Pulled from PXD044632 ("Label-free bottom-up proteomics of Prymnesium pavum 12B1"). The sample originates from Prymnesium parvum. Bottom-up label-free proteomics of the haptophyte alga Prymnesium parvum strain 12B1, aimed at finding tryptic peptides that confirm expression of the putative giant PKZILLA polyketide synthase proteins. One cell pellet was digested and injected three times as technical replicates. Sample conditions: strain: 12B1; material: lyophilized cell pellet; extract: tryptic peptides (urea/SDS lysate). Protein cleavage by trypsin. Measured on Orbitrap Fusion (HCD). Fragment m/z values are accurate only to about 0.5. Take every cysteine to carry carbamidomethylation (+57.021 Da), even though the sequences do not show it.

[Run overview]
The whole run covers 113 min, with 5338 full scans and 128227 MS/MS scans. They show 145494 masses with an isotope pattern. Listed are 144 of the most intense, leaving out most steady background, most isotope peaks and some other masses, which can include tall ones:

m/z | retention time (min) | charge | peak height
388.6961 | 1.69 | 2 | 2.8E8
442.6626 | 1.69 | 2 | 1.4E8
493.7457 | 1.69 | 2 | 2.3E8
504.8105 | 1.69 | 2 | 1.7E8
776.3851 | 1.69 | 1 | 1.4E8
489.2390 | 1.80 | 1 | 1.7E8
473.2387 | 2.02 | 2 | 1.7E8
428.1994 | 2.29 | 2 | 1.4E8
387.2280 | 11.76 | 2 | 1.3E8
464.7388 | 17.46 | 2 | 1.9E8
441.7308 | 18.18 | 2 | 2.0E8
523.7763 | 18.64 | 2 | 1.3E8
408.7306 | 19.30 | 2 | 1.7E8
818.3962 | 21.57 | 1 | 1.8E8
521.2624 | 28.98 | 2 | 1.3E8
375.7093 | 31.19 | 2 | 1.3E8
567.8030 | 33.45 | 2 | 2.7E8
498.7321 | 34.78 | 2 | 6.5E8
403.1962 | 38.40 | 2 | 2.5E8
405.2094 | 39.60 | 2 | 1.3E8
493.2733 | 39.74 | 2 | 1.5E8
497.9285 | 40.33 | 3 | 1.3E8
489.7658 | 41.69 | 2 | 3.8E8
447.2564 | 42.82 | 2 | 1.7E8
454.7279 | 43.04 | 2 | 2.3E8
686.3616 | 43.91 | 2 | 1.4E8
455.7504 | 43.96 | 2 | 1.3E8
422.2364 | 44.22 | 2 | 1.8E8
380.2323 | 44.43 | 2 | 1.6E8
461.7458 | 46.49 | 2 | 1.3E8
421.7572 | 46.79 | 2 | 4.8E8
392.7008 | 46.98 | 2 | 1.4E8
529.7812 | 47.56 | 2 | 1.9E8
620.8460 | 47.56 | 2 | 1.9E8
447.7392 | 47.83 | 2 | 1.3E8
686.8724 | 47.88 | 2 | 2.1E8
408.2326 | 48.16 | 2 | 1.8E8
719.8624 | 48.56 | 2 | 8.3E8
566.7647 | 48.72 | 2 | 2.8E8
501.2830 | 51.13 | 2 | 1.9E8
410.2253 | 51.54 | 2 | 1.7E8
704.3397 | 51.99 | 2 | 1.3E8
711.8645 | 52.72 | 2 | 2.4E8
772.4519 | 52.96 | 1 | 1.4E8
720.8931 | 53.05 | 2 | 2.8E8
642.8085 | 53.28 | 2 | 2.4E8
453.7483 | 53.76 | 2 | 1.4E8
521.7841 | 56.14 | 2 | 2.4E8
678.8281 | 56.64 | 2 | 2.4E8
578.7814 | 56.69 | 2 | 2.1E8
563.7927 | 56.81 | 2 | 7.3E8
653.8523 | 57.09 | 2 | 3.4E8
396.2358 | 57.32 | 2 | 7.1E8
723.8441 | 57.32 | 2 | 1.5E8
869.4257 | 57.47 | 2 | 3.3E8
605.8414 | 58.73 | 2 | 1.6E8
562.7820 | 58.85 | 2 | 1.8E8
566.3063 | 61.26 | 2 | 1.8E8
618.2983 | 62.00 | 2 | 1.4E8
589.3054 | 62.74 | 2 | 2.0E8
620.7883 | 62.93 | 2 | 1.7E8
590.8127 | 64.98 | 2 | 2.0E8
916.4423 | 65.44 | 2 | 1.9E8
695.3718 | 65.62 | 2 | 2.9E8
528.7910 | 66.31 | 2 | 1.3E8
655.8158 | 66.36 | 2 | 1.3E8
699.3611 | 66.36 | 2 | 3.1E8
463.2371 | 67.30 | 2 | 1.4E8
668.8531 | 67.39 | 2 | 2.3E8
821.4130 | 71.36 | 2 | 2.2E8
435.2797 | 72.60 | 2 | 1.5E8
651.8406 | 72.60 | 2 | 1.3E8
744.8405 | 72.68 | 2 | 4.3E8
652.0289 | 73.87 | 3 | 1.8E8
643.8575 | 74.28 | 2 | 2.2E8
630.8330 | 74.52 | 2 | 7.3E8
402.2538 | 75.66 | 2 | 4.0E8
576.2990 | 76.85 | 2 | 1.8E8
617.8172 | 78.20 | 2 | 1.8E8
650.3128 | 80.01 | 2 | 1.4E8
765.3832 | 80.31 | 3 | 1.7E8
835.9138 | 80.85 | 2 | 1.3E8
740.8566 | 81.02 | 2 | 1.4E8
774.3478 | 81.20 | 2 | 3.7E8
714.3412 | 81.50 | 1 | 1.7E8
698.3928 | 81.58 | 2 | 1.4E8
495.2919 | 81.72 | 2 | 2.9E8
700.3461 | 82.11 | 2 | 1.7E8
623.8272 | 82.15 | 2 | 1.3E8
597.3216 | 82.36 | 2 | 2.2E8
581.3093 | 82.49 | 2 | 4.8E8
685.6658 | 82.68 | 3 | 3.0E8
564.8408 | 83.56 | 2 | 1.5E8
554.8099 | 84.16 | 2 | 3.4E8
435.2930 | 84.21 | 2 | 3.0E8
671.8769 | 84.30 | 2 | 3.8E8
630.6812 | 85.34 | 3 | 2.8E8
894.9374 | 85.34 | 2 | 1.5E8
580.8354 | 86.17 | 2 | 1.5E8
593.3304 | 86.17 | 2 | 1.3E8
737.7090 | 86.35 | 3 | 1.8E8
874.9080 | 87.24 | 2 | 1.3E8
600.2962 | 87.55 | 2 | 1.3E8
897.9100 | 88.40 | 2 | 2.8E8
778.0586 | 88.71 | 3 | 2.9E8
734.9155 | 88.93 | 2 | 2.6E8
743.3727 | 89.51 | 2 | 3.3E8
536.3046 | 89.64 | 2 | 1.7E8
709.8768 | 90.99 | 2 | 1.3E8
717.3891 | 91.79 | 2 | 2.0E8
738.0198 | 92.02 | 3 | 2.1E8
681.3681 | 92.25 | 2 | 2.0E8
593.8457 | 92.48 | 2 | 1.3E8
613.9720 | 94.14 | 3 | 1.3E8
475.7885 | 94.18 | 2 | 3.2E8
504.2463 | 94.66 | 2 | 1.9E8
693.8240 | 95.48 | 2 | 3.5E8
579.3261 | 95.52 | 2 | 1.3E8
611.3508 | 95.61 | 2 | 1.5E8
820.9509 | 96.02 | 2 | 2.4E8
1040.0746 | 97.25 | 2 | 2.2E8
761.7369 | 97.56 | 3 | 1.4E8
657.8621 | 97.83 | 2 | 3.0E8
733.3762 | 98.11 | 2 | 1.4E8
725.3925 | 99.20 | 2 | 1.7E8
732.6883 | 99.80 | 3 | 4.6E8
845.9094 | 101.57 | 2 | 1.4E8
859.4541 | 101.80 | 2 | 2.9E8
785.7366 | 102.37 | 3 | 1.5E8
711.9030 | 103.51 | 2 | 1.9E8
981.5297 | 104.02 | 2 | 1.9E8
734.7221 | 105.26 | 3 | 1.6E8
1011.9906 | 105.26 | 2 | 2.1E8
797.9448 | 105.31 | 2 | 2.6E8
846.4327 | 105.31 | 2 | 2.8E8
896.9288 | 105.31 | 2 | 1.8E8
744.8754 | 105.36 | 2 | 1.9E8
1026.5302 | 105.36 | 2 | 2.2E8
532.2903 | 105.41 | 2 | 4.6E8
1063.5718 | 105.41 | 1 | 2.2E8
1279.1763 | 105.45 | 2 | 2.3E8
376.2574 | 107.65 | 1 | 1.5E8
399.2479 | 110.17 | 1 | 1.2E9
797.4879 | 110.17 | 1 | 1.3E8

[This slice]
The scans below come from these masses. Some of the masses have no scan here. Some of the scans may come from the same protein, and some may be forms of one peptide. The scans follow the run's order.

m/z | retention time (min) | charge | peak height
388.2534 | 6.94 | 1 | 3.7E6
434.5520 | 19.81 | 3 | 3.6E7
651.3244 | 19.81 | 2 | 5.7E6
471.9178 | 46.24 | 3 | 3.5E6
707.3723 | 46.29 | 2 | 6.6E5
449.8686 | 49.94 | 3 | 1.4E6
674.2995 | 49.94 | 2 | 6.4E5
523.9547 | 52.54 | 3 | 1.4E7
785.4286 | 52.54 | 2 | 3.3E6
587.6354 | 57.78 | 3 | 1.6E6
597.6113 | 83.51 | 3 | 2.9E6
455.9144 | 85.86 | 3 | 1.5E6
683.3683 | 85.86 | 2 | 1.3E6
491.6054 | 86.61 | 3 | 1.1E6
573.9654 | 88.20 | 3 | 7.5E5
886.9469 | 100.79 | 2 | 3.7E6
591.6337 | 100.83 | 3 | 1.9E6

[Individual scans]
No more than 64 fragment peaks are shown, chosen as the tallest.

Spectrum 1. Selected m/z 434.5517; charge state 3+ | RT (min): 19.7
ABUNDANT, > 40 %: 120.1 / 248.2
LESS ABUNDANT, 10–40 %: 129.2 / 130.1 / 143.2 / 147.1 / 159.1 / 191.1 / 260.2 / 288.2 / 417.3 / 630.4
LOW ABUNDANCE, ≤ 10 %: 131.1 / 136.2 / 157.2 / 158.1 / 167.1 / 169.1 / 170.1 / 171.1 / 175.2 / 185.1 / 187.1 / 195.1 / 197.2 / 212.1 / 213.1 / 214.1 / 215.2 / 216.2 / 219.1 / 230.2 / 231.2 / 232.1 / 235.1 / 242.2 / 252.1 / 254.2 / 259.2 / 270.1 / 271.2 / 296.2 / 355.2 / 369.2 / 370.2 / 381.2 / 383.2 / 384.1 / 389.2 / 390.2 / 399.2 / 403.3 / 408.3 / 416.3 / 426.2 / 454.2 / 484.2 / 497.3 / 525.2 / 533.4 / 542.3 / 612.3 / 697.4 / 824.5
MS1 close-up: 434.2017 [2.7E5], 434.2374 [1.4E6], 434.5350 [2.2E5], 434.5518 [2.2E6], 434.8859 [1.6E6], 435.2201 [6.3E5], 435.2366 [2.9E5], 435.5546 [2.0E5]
Rank 1: FAGTTGHPVGETK
Confidence: very strong
Assignments: 120.1 -> F immonium, 129.2 -> y1-H2O, 147.1 -> y1, 191.1 -> a2, 219.1 -> b2, 230.2 -> y2-H2O, 248.2 -> y2, 416.3 -> y4-H2O, 417.3 -> y4-NH3, 630.4 -> y6, 824.5 -> y8

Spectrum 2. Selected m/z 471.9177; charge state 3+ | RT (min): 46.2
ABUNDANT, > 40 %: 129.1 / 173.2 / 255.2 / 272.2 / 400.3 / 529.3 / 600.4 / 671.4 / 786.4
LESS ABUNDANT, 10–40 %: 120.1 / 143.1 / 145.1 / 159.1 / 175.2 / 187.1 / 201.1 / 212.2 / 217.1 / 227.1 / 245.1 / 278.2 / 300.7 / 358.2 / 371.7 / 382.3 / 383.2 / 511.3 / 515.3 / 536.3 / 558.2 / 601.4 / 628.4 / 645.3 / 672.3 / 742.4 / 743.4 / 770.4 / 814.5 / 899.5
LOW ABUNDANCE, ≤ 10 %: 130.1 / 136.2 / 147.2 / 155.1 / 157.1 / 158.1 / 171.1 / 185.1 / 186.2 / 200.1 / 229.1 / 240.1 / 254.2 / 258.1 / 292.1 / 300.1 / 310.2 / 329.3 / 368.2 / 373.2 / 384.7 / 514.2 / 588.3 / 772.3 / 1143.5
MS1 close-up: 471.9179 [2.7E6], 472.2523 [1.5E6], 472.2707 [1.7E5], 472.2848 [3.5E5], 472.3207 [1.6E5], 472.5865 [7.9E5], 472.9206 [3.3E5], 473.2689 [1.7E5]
Rank 1: AAKPFLDAAEQPR
Confidence: very strong
Assignments: 120.1 -> F immonium, 136.2 -> b3^2, 143.1 -> b2, 157.1 -> y1-H2O, 158.1 -> y1-NH3, 175.2 -> y1, 255.2 -> y2-NH3, 258.1 -> b5^2, 272.2 -> y2, 300.7 -> y5^2, 368.2 -> b4, 382.3 -> y3-H2O, 383.2 -> y3-NH3, 384.7 -> y7-H2O^2, 400.3 -> y3, 511.3 -> y4-H2O, 515.3 -> b5, 529.3 -> y4, 600.4 -> y5, 601.4 -> y5 iso1, 628.4 -> b6, 671.4 -> y6, 672.3 -> y6 iso1, 743.4 -> b7, 786.4 -> y7, 814.5 -> b8, 899.5 -> y8, 1143.5 -> y10

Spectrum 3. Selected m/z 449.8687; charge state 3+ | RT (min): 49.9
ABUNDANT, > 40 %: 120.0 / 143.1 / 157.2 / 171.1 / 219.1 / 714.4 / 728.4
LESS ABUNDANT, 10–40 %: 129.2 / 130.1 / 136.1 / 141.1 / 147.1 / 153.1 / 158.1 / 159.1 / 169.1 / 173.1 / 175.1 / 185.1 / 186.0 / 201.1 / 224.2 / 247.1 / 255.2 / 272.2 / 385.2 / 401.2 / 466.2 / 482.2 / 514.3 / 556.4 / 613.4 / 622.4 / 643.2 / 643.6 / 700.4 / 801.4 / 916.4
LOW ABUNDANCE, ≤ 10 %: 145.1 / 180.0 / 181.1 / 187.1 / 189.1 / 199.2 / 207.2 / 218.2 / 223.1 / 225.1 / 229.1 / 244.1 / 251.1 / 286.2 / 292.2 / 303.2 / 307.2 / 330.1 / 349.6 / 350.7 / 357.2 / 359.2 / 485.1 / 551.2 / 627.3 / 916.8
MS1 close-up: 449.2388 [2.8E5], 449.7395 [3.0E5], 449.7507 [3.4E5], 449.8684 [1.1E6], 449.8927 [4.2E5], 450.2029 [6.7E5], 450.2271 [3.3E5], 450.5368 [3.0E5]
Rank 1: DMNADTSFYKR
Confidence: very strong
Assignments: 120.0 -> F immonium, 136.1 -> Y immonium, 157.2 -> y1-H2O, 175.1 -> y1, 219.1 -> a2, 229.1 -> b2-H2O, 247.1 -> b2, 286.2 -> y2-NH3, 303.2 -> y2, 307.2 -> y4^2, 330.1 -> y8^3, 350.7 -> y5^2, 359.2 -> b7-H2O^2, 401.2 -> y6^2, 466.2 -> y3, 514.3 -> b9-H2O^2, 551.2 -> y9^2, 613.4 -> y4, 700.4 -> y5, 801.4 -> y6, 916.4 -> y7

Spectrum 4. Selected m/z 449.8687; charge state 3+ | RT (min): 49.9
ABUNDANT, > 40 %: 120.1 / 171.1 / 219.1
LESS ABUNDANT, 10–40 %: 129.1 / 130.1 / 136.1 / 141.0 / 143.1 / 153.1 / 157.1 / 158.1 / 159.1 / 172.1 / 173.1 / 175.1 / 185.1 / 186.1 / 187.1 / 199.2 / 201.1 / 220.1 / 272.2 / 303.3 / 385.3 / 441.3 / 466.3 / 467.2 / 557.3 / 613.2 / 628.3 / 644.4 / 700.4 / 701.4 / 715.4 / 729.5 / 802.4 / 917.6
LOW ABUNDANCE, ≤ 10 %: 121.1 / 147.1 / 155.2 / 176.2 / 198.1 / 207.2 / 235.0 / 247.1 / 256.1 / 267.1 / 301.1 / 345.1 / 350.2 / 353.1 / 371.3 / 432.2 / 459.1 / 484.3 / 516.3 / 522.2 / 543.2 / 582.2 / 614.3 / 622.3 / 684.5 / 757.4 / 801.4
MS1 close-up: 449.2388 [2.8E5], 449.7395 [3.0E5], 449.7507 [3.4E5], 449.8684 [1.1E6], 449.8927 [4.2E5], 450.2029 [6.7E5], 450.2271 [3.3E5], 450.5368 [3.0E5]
Same precursor as scan 3 and at about the same time. The peaks in common include that scan's b2, y1, y2, y3, y4, y5 and y6.
Rank 1: DMNADTSFYKR
Confidence: very strong
Assignments: 120.1 -> F immonium, 136.1 -> Y immonium, 157.1 -> y1-H2O, 158.1 -> y1-NH3, 175.1 -> y1, 219.1 -> a2, 247.1 -> b2, 303.3 -> y2, 432.2 -> b4, 466.3 -> y3, 613.2 -> y4, 700.4 -> y5, 801.4 -> y6

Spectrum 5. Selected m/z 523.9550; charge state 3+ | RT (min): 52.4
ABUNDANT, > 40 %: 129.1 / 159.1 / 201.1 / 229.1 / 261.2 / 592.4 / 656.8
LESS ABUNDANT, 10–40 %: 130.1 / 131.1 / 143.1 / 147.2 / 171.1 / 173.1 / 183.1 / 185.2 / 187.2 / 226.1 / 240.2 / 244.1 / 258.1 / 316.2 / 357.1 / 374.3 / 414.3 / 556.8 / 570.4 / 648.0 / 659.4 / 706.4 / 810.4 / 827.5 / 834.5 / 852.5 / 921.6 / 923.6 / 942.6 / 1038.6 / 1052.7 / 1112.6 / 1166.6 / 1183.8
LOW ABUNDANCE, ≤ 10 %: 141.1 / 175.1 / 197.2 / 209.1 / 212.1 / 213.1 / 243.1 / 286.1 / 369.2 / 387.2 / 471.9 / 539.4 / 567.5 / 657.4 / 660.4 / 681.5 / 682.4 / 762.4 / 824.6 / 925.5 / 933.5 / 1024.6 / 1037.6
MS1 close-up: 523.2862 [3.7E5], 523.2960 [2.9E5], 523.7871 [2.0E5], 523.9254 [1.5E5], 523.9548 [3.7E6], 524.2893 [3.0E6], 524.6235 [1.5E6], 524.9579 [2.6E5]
Rank 1: ASVEAGLDTRPVINK
Confidence: very strong
Assignments: 129.1 -> y1-H2O, 131.1 -> a2, 141.1 -> b2-H2O, 147.2 -> y1, 159.1 -> b2, 240.2 -> b3-H2O, 243.1 -> y2-H2O, 244.1 -> y2-NH3, 258.1 -> b3, 261.2 -> y2, 369.2 -> b4-H2O, 374.3 -> y3, 387.2 -> b4, 414.3 -> y7^2, 471.9 -> y8^2, 556.8 -> y10^2, 570.4 -> y5, 592.4 -> y11^2, 656.8 -> y12^2, 706.4 -> y13^2, 827.5 -> y7, 925.5 -> y8-NH3, 942.6 -> y8, 1037.6 -> y9-H2O, 1038.6 -> y9-NH3, 1112.6 -> y10, 1183.8 -> y11

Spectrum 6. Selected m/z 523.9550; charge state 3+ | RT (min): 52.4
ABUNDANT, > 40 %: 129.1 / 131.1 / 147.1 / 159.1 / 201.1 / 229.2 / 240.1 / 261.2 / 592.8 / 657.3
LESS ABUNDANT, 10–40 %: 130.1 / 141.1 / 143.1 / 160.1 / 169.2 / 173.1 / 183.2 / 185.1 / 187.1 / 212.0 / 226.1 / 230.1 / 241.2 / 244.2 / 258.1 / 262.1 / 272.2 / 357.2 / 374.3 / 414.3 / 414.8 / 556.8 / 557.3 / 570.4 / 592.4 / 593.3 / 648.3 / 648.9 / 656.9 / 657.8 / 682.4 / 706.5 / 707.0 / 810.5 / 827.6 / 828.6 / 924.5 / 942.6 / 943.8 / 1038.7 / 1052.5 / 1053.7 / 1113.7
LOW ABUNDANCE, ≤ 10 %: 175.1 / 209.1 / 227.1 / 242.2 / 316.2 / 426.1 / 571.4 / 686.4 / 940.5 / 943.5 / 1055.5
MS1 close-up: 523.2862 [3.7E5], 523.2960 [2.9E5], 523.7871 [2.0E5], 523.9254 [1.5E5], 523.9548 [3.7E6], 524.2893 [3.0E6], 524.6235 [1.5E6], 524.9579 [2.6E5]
The same precursor as scan 5 and at about the same time. Shared peaks include that scan's y2, y3, y5, y7, y7^2, y8, y11^2 and y13^2.
Rank 1: ASVEAGLDTRPVINK
Confidence: very strong
Assignments: 129.1 -> y1-H2O, 131.1 -> a2, 141.1 -> b2-H2O, 147.1 -> y1, 159.1 -> b2, 240.1 -> b3-H2O, 244.2 -> y2-NH3, 258.1 -> b3, 261.2 -> y2, 374.3 -> y3, 414.3 -> y7^2, 557.3 -> y10^2, 570.4 -> y5, 592.8 -> y11^2, 657.3 -> y12^2, 706.5 -> y13^2, 810.5 -> y7-NH3, 827.6 -> y7, 942.6 -> y8, 943.5 -> y8 iso1

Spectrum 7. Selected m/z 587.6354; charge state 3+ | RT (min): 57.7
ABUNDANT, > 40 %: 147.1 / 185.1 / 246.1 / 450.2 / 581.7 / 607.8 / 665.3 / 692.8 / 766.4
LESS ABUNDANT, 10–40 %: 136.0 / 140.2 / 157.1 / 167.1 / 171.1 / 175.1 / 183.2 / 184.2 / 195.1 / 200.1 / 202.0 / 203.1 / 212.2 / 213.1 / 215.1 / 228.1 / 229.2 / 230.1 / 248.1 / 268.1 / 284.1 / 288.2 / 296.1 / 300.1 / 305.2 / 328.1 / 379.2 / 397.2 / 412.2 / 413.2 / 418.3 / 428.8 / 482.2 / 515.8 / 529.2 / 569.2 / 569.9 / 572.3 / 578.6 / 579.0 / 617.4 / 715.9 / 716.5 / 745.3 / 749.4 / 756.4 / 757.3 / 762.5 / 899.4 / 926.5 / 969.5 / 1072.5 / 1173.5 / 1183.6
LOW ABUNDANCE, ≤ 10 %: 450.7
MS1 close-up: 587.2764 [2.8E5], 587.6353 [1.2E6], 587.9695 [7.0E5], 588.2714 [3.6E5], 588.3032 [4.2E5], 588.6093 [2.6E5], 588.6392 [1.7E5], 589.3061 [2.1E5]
Rank 1: QTTTDAIERQEELVK
Confidence: very strong
Assignments: 147.1 -> y1, 202.0 -> a2, 212.2 -> b2-H2O, 228.1 -> y2-H2O, 230.1 -> b2, 246.1 -> y2, 515.8 -> y8^2, 529.2 -> b5-H2O, 572.3 -> y9^2, 581.7 -> parent-H2O^3, 607.8 -> y10^2, 617.4 -> y5, 665.3 -> y11^2, 692.8 -> b12-H2O^2, 715.9 -> y12^2, 745.3 -> y6, 749.4 -> b13-H2O^2, 766.4 -> y13^2

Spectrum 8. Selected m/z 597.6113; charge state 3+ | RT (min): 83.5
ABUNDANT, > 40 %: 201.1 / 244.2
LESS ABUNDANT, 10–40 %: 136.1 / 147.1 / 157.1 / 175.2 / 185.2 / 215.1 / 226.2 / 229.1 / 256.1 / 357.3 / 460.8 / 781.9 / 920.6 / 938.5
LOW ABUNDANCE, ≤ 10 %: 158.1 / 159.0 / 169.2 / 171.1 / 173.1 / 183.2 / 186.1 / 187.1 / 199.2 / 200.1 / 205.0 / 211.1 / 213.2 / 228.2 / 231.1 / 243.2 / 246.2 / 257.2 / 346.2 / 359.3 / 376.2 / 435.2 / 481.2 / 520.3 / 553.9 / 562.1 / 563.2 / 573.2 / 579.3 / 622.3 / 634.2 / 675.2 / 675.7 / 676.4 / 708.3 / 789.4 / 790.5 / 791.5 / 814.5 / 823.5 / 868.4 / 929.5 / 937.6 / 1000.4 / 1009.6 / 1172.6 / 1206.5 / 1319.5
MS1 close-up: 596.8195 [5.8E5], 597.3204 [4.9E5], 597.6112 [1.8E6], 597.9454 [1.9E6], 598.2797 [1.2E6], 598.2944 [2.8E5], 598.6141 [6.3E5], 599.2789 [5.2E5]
Rank 1: VEFGDDKADYMYLPK
Confidence: very strong
Assignments: 136.1 -> Y immonium, 147.1 -> y1, 201.1 -> a2, 211.1 -> b2-H2O, 226.2 -> y2-H2O, 229.1 -> b2, 244.2 -> y2, 357.3 -> y3, 376.2 -> b3, 520.3 -> y4, 622.3 -> y10^2, 708.3 -> y12^2, 781.9 -> y13^2, 791.5 -> b7, 814.5 -> y6, 929.5 -> y7, 1000.4 -> y8

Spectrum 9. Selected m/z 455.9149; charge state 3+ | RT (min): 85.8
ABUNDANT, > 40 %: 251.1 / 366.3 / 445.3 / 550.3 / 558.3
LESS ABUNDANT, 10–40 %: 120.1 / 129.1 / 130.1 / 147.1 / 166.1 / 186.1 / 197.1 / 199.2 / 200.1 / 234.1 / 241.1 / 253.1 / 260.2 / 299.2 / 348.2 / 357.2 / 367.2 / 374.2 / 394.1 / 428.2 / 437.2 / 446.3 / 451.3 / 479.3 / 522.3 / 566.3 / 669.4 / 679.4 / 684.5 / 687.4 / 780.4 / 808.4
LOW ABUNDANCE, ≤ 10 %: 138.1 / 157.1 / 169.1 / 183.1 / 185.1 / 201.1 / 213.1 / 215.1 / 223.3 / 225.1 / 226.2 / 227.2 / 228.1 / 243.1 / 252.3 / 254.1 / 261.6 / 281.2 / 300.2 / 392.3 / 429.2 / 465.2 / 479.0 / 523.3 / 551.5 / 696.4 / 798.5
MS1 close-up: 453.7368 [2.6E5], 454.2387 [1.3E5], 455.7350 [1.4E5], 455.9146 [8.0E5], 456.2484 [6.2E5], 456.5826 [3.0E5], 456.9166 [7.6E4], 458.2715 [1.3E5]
Rank 1: IHDLAEELANLK
Confidence: very strong
Assignments: 129.1 -> y1-H2O, 147.1 -> y1, 243.1 -> y2-NH3, 251.1 -> b2, 260.2 -> y2, 348.2 -> b3-H2O, 366.3 -> b3, 367.2 -> b3 iso1, 374.2 -> y3, 445.3 -> y4, 446.3 -> y4 iso1, 451.3 -> a4, 479.3 -> b4, 522.3 -> a5, 550.3 -> b5, 551.5 -> b5 iso1, 558.3 -> y5, 669.4 -> y6-H2O, 679.4 -> b6, 687.4 -> y6, 798.5 -> y7-H2O, 808.4 -> b7

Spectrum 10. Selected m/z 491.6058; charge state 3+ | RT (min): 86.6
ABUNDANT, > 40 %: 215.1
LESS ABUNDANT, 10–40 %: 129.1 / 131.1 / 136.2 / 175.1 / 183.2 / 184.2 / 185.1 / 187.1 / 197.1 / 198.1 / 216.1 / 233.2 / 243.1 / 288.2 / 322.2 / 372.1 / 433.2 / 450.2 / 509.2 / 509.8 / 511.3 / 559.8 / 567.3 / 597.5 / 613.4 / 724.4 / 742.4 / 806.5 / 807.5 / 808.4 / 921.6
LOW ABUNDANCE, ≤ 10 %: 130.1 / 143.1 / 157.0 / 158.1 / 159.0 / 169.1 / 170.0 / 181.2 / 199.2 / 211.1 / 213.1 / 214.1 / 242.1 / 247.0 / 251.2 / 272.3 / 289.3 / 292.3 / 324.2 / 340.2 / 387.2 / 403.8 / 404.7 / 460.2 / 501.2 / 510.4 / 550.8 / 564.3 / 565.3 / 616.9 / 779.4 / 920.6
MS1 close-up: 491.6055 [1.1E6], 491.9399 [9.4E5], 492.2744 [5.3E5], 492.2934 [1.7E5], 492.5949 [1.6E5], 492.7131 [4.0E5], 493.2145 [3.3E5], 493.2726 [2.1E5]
Rank 1: EIVDPLGGKFEIR
Confidence: very strong
Assignments: 175.1 -> y1, 215.1 -> a2, 243.1 -> b2, 288.2 -> y2, 324.2 -> b3-H2O, 403.8 -> y7^2, 460.2 -> y8^2, 509.2 -> y9^2, 564.3 -> y4, 724.4 -> b7, 806.5 -> y7

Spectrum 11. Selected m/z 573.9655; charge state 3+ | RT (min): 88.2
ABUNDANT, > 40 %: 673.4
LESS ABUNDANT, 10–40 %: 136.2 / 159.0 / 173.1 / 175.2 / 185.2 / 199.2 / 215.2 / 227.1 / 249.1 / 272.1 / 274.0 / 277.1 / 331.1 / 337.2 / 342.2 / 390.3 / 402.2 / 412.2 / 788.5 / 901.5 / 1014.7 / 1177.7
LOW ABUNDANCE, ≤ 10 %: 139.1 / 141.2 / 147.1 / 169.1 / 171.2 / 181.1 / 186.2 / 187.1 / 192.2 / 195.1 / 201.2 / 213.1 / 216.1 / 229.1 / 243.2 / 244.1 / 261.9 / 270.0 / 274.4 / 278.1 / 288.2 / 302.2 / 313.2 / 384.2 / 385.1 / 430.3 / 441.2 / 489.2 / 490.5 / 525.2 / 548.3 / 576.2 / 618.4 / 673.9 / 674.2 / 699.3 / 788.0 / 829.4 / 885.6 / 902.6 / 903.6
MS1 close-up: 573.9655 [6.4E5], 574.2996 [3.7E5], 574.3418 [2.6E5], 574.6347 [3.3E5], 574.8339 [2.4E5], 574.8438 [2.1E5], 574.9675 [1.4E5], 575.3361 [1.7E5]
Rank 1: SADGVLYLIDPSEGKR
Confidence: very strong
Assignments: 136.2 -> Y immonium, 141.2 -> b2-H2O, 159.0 -> b2, 175.2 -> y1, 272.1 -> b6^2, 274.0 -> b3, 313.2 -> b4-H2O, 331.1 -> b4, 337.2 -> y6^2, 342.2 -> y3-H2O, 402.2 -> a5, 412.2 -> b5-H2O, 430.3 -> b5, 489.2 -> y4, 525.2 -> b6-H2O, 576.2 -> y5, 673.4 -> y6, 788.5 -> y7, 901.5 -> y8, 902.6 -> y8 iso1, 1014.7 -> y9, 1177.7 -> y10

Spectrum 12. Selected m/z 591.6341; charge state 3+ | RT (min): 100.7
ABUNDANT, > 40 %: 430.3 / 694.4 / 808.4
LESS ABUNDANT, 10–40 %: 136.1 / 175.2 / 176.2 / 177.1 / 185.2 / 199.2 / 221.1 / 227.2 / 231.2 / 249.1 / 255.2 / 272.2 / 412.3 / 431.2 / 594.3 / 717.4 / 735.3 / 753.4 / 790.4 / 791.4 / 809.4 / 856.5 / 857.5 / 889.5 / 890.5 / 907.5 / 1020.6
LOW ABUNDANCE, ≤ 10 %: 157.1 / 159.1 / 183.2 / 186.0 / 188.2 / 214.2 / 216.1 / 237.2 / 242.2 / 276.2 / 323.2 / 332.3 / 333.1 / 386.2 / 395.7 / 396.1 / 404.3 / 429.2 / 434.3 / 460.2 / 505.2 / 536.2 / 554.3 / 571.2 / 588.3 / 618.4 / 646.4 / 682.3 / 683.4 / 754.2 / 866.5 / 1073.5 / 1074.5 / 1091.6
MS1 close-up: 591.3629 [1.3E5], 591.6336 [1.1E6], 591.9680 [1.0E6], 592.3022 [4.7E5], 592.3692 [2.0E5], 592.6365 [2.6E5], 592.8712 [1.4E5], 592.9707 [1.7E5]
Rank 1: FTTGFQALVNTYGTPR
Confidence: very strong
Assignments: 136.1 -> Y immonium, 157.1 -> y1-H2O, 175.2 -> y1, 221.1 -> a2, 231.2 -> b2-H2O, 249.1 -> b2, 255.2 -> y2-NH3, 272.2 -> y2, 332.3 -> b3-H2O, 412.3 -> y4-H2O, 430.3 -> y4, 431.2 -> y4 iso1, 536.2 -> b5-H2O, 554.3 -> b5, 682.3 -> b6, 694.4 -> y6, 735.3 -> b7-H2O, 753.4 -> b7, 754.2 -> b7 iso1, 790.4 -> y7-H2O, 808.4 -> y7, 809.4 -> y7 iso1, 866.5 -> b8, 889.5 -> y8-H2O, 890.5 -> y8-NH3, 907.5 -> y8, 1020.6 -> y9, 1091.6 -> y10

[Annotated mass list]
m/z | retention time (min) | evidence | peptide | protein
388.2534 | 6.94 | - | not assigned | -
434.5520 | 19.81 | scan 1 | FAGTTGHPVGETK | 60S ribosomal protein L36 (A0AB34ILQ6)
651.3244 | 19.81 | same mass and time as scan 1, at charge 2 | FAGTTGHPVGETK | 60S ribosomal protein L36 (A0AB34ILQ6)
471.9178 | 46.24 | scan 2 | AAKPFLDAAEQPR | phosphoribosylformylglycinamidine synthase (A0AB34K323)
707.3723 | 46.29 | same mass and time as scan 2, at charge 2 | AAKPFLDAAEQPR | phosphoribosylformylglycinamidine synthase (A0AB34K323)
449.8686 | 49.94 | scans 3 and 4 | DMNADTSFYKR | V-type proton ATPase subunit a (A0AB34JLY0)
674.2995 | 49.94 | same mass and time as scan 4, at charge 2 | DMNADTSFYKR | V-type proton ATPase subunit a (A0AB34JLY0)
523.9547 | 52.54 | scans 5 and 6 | ASVEAGLDTRPVINK | V-type proton ATPase subunit a (A0AB34JLY0)
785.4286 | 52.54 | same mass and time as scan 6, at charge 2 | ASVEAGLDTRPVINK | V-type proton ATPase subunit a (A0AB34JLY0)
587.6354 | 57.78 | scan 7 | QTTTDAIERQEELVK | CSC1/OSCA1-like cytosolic domain-containing protein (A0AB34IPL9)
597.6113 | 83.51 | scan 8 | VEFGDDKADYMYLPK | CSC1/OSCA1-like cytosolic domain-containing protein (A0AB34IPL9)
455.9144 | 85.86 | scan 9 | IHDLAEELANLK | V-type proton ATPase subunit a (A0AB34JLY0)
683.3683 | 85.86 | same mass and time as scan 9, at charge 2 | IHDLAEELANLK | V-type proton ATPase subunit a (A0AB34JLY0)
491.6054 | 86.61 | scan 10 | EIVDPLGGKFEIR | phosphoribosylformylglycinamidine synthase (A0AB34K323)
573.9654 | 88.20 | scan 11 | SADGVLYLIDPSEGKR | phosphoribosylformylglycinamidine synthase (A0AB34K323)
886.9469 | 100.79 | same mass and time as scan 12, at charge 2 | FTTGFQALVNTYGTPR | V-type proton ATPase subunit a (A0AB34JLY0)
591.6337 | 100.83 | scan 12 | FTTGFQALVNTYGTPR | V-type proton ATPase subunit a (A0AB34JLY0)

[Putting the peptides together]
- Scans 2, 10 and 11: 3 peptides of phosphoribosylformylglycinamidine synthase (AB1Y20_008975, A0AB34K323). These scans cover residues 536-548, 837-852 and 1163-1175 of its 1318 residues.
- Scans 3, 4, 5, 6, 9 and 12: 4 peptides of V-type proton ATPase subunit a (AB1Y20_021583, A0AB34JLY0). These scans cover residues 39-49, 96-107, 344-358 and 374-389 of its 854 residues.
- Scans 7 and 8: 2 peptides of CSC1/OSCA1-like cytosolic domain-containing protein (AB1Y20_010460, A0AB34IPL9). These scans cover residues 250-264 and 812-826 of its 855 residues.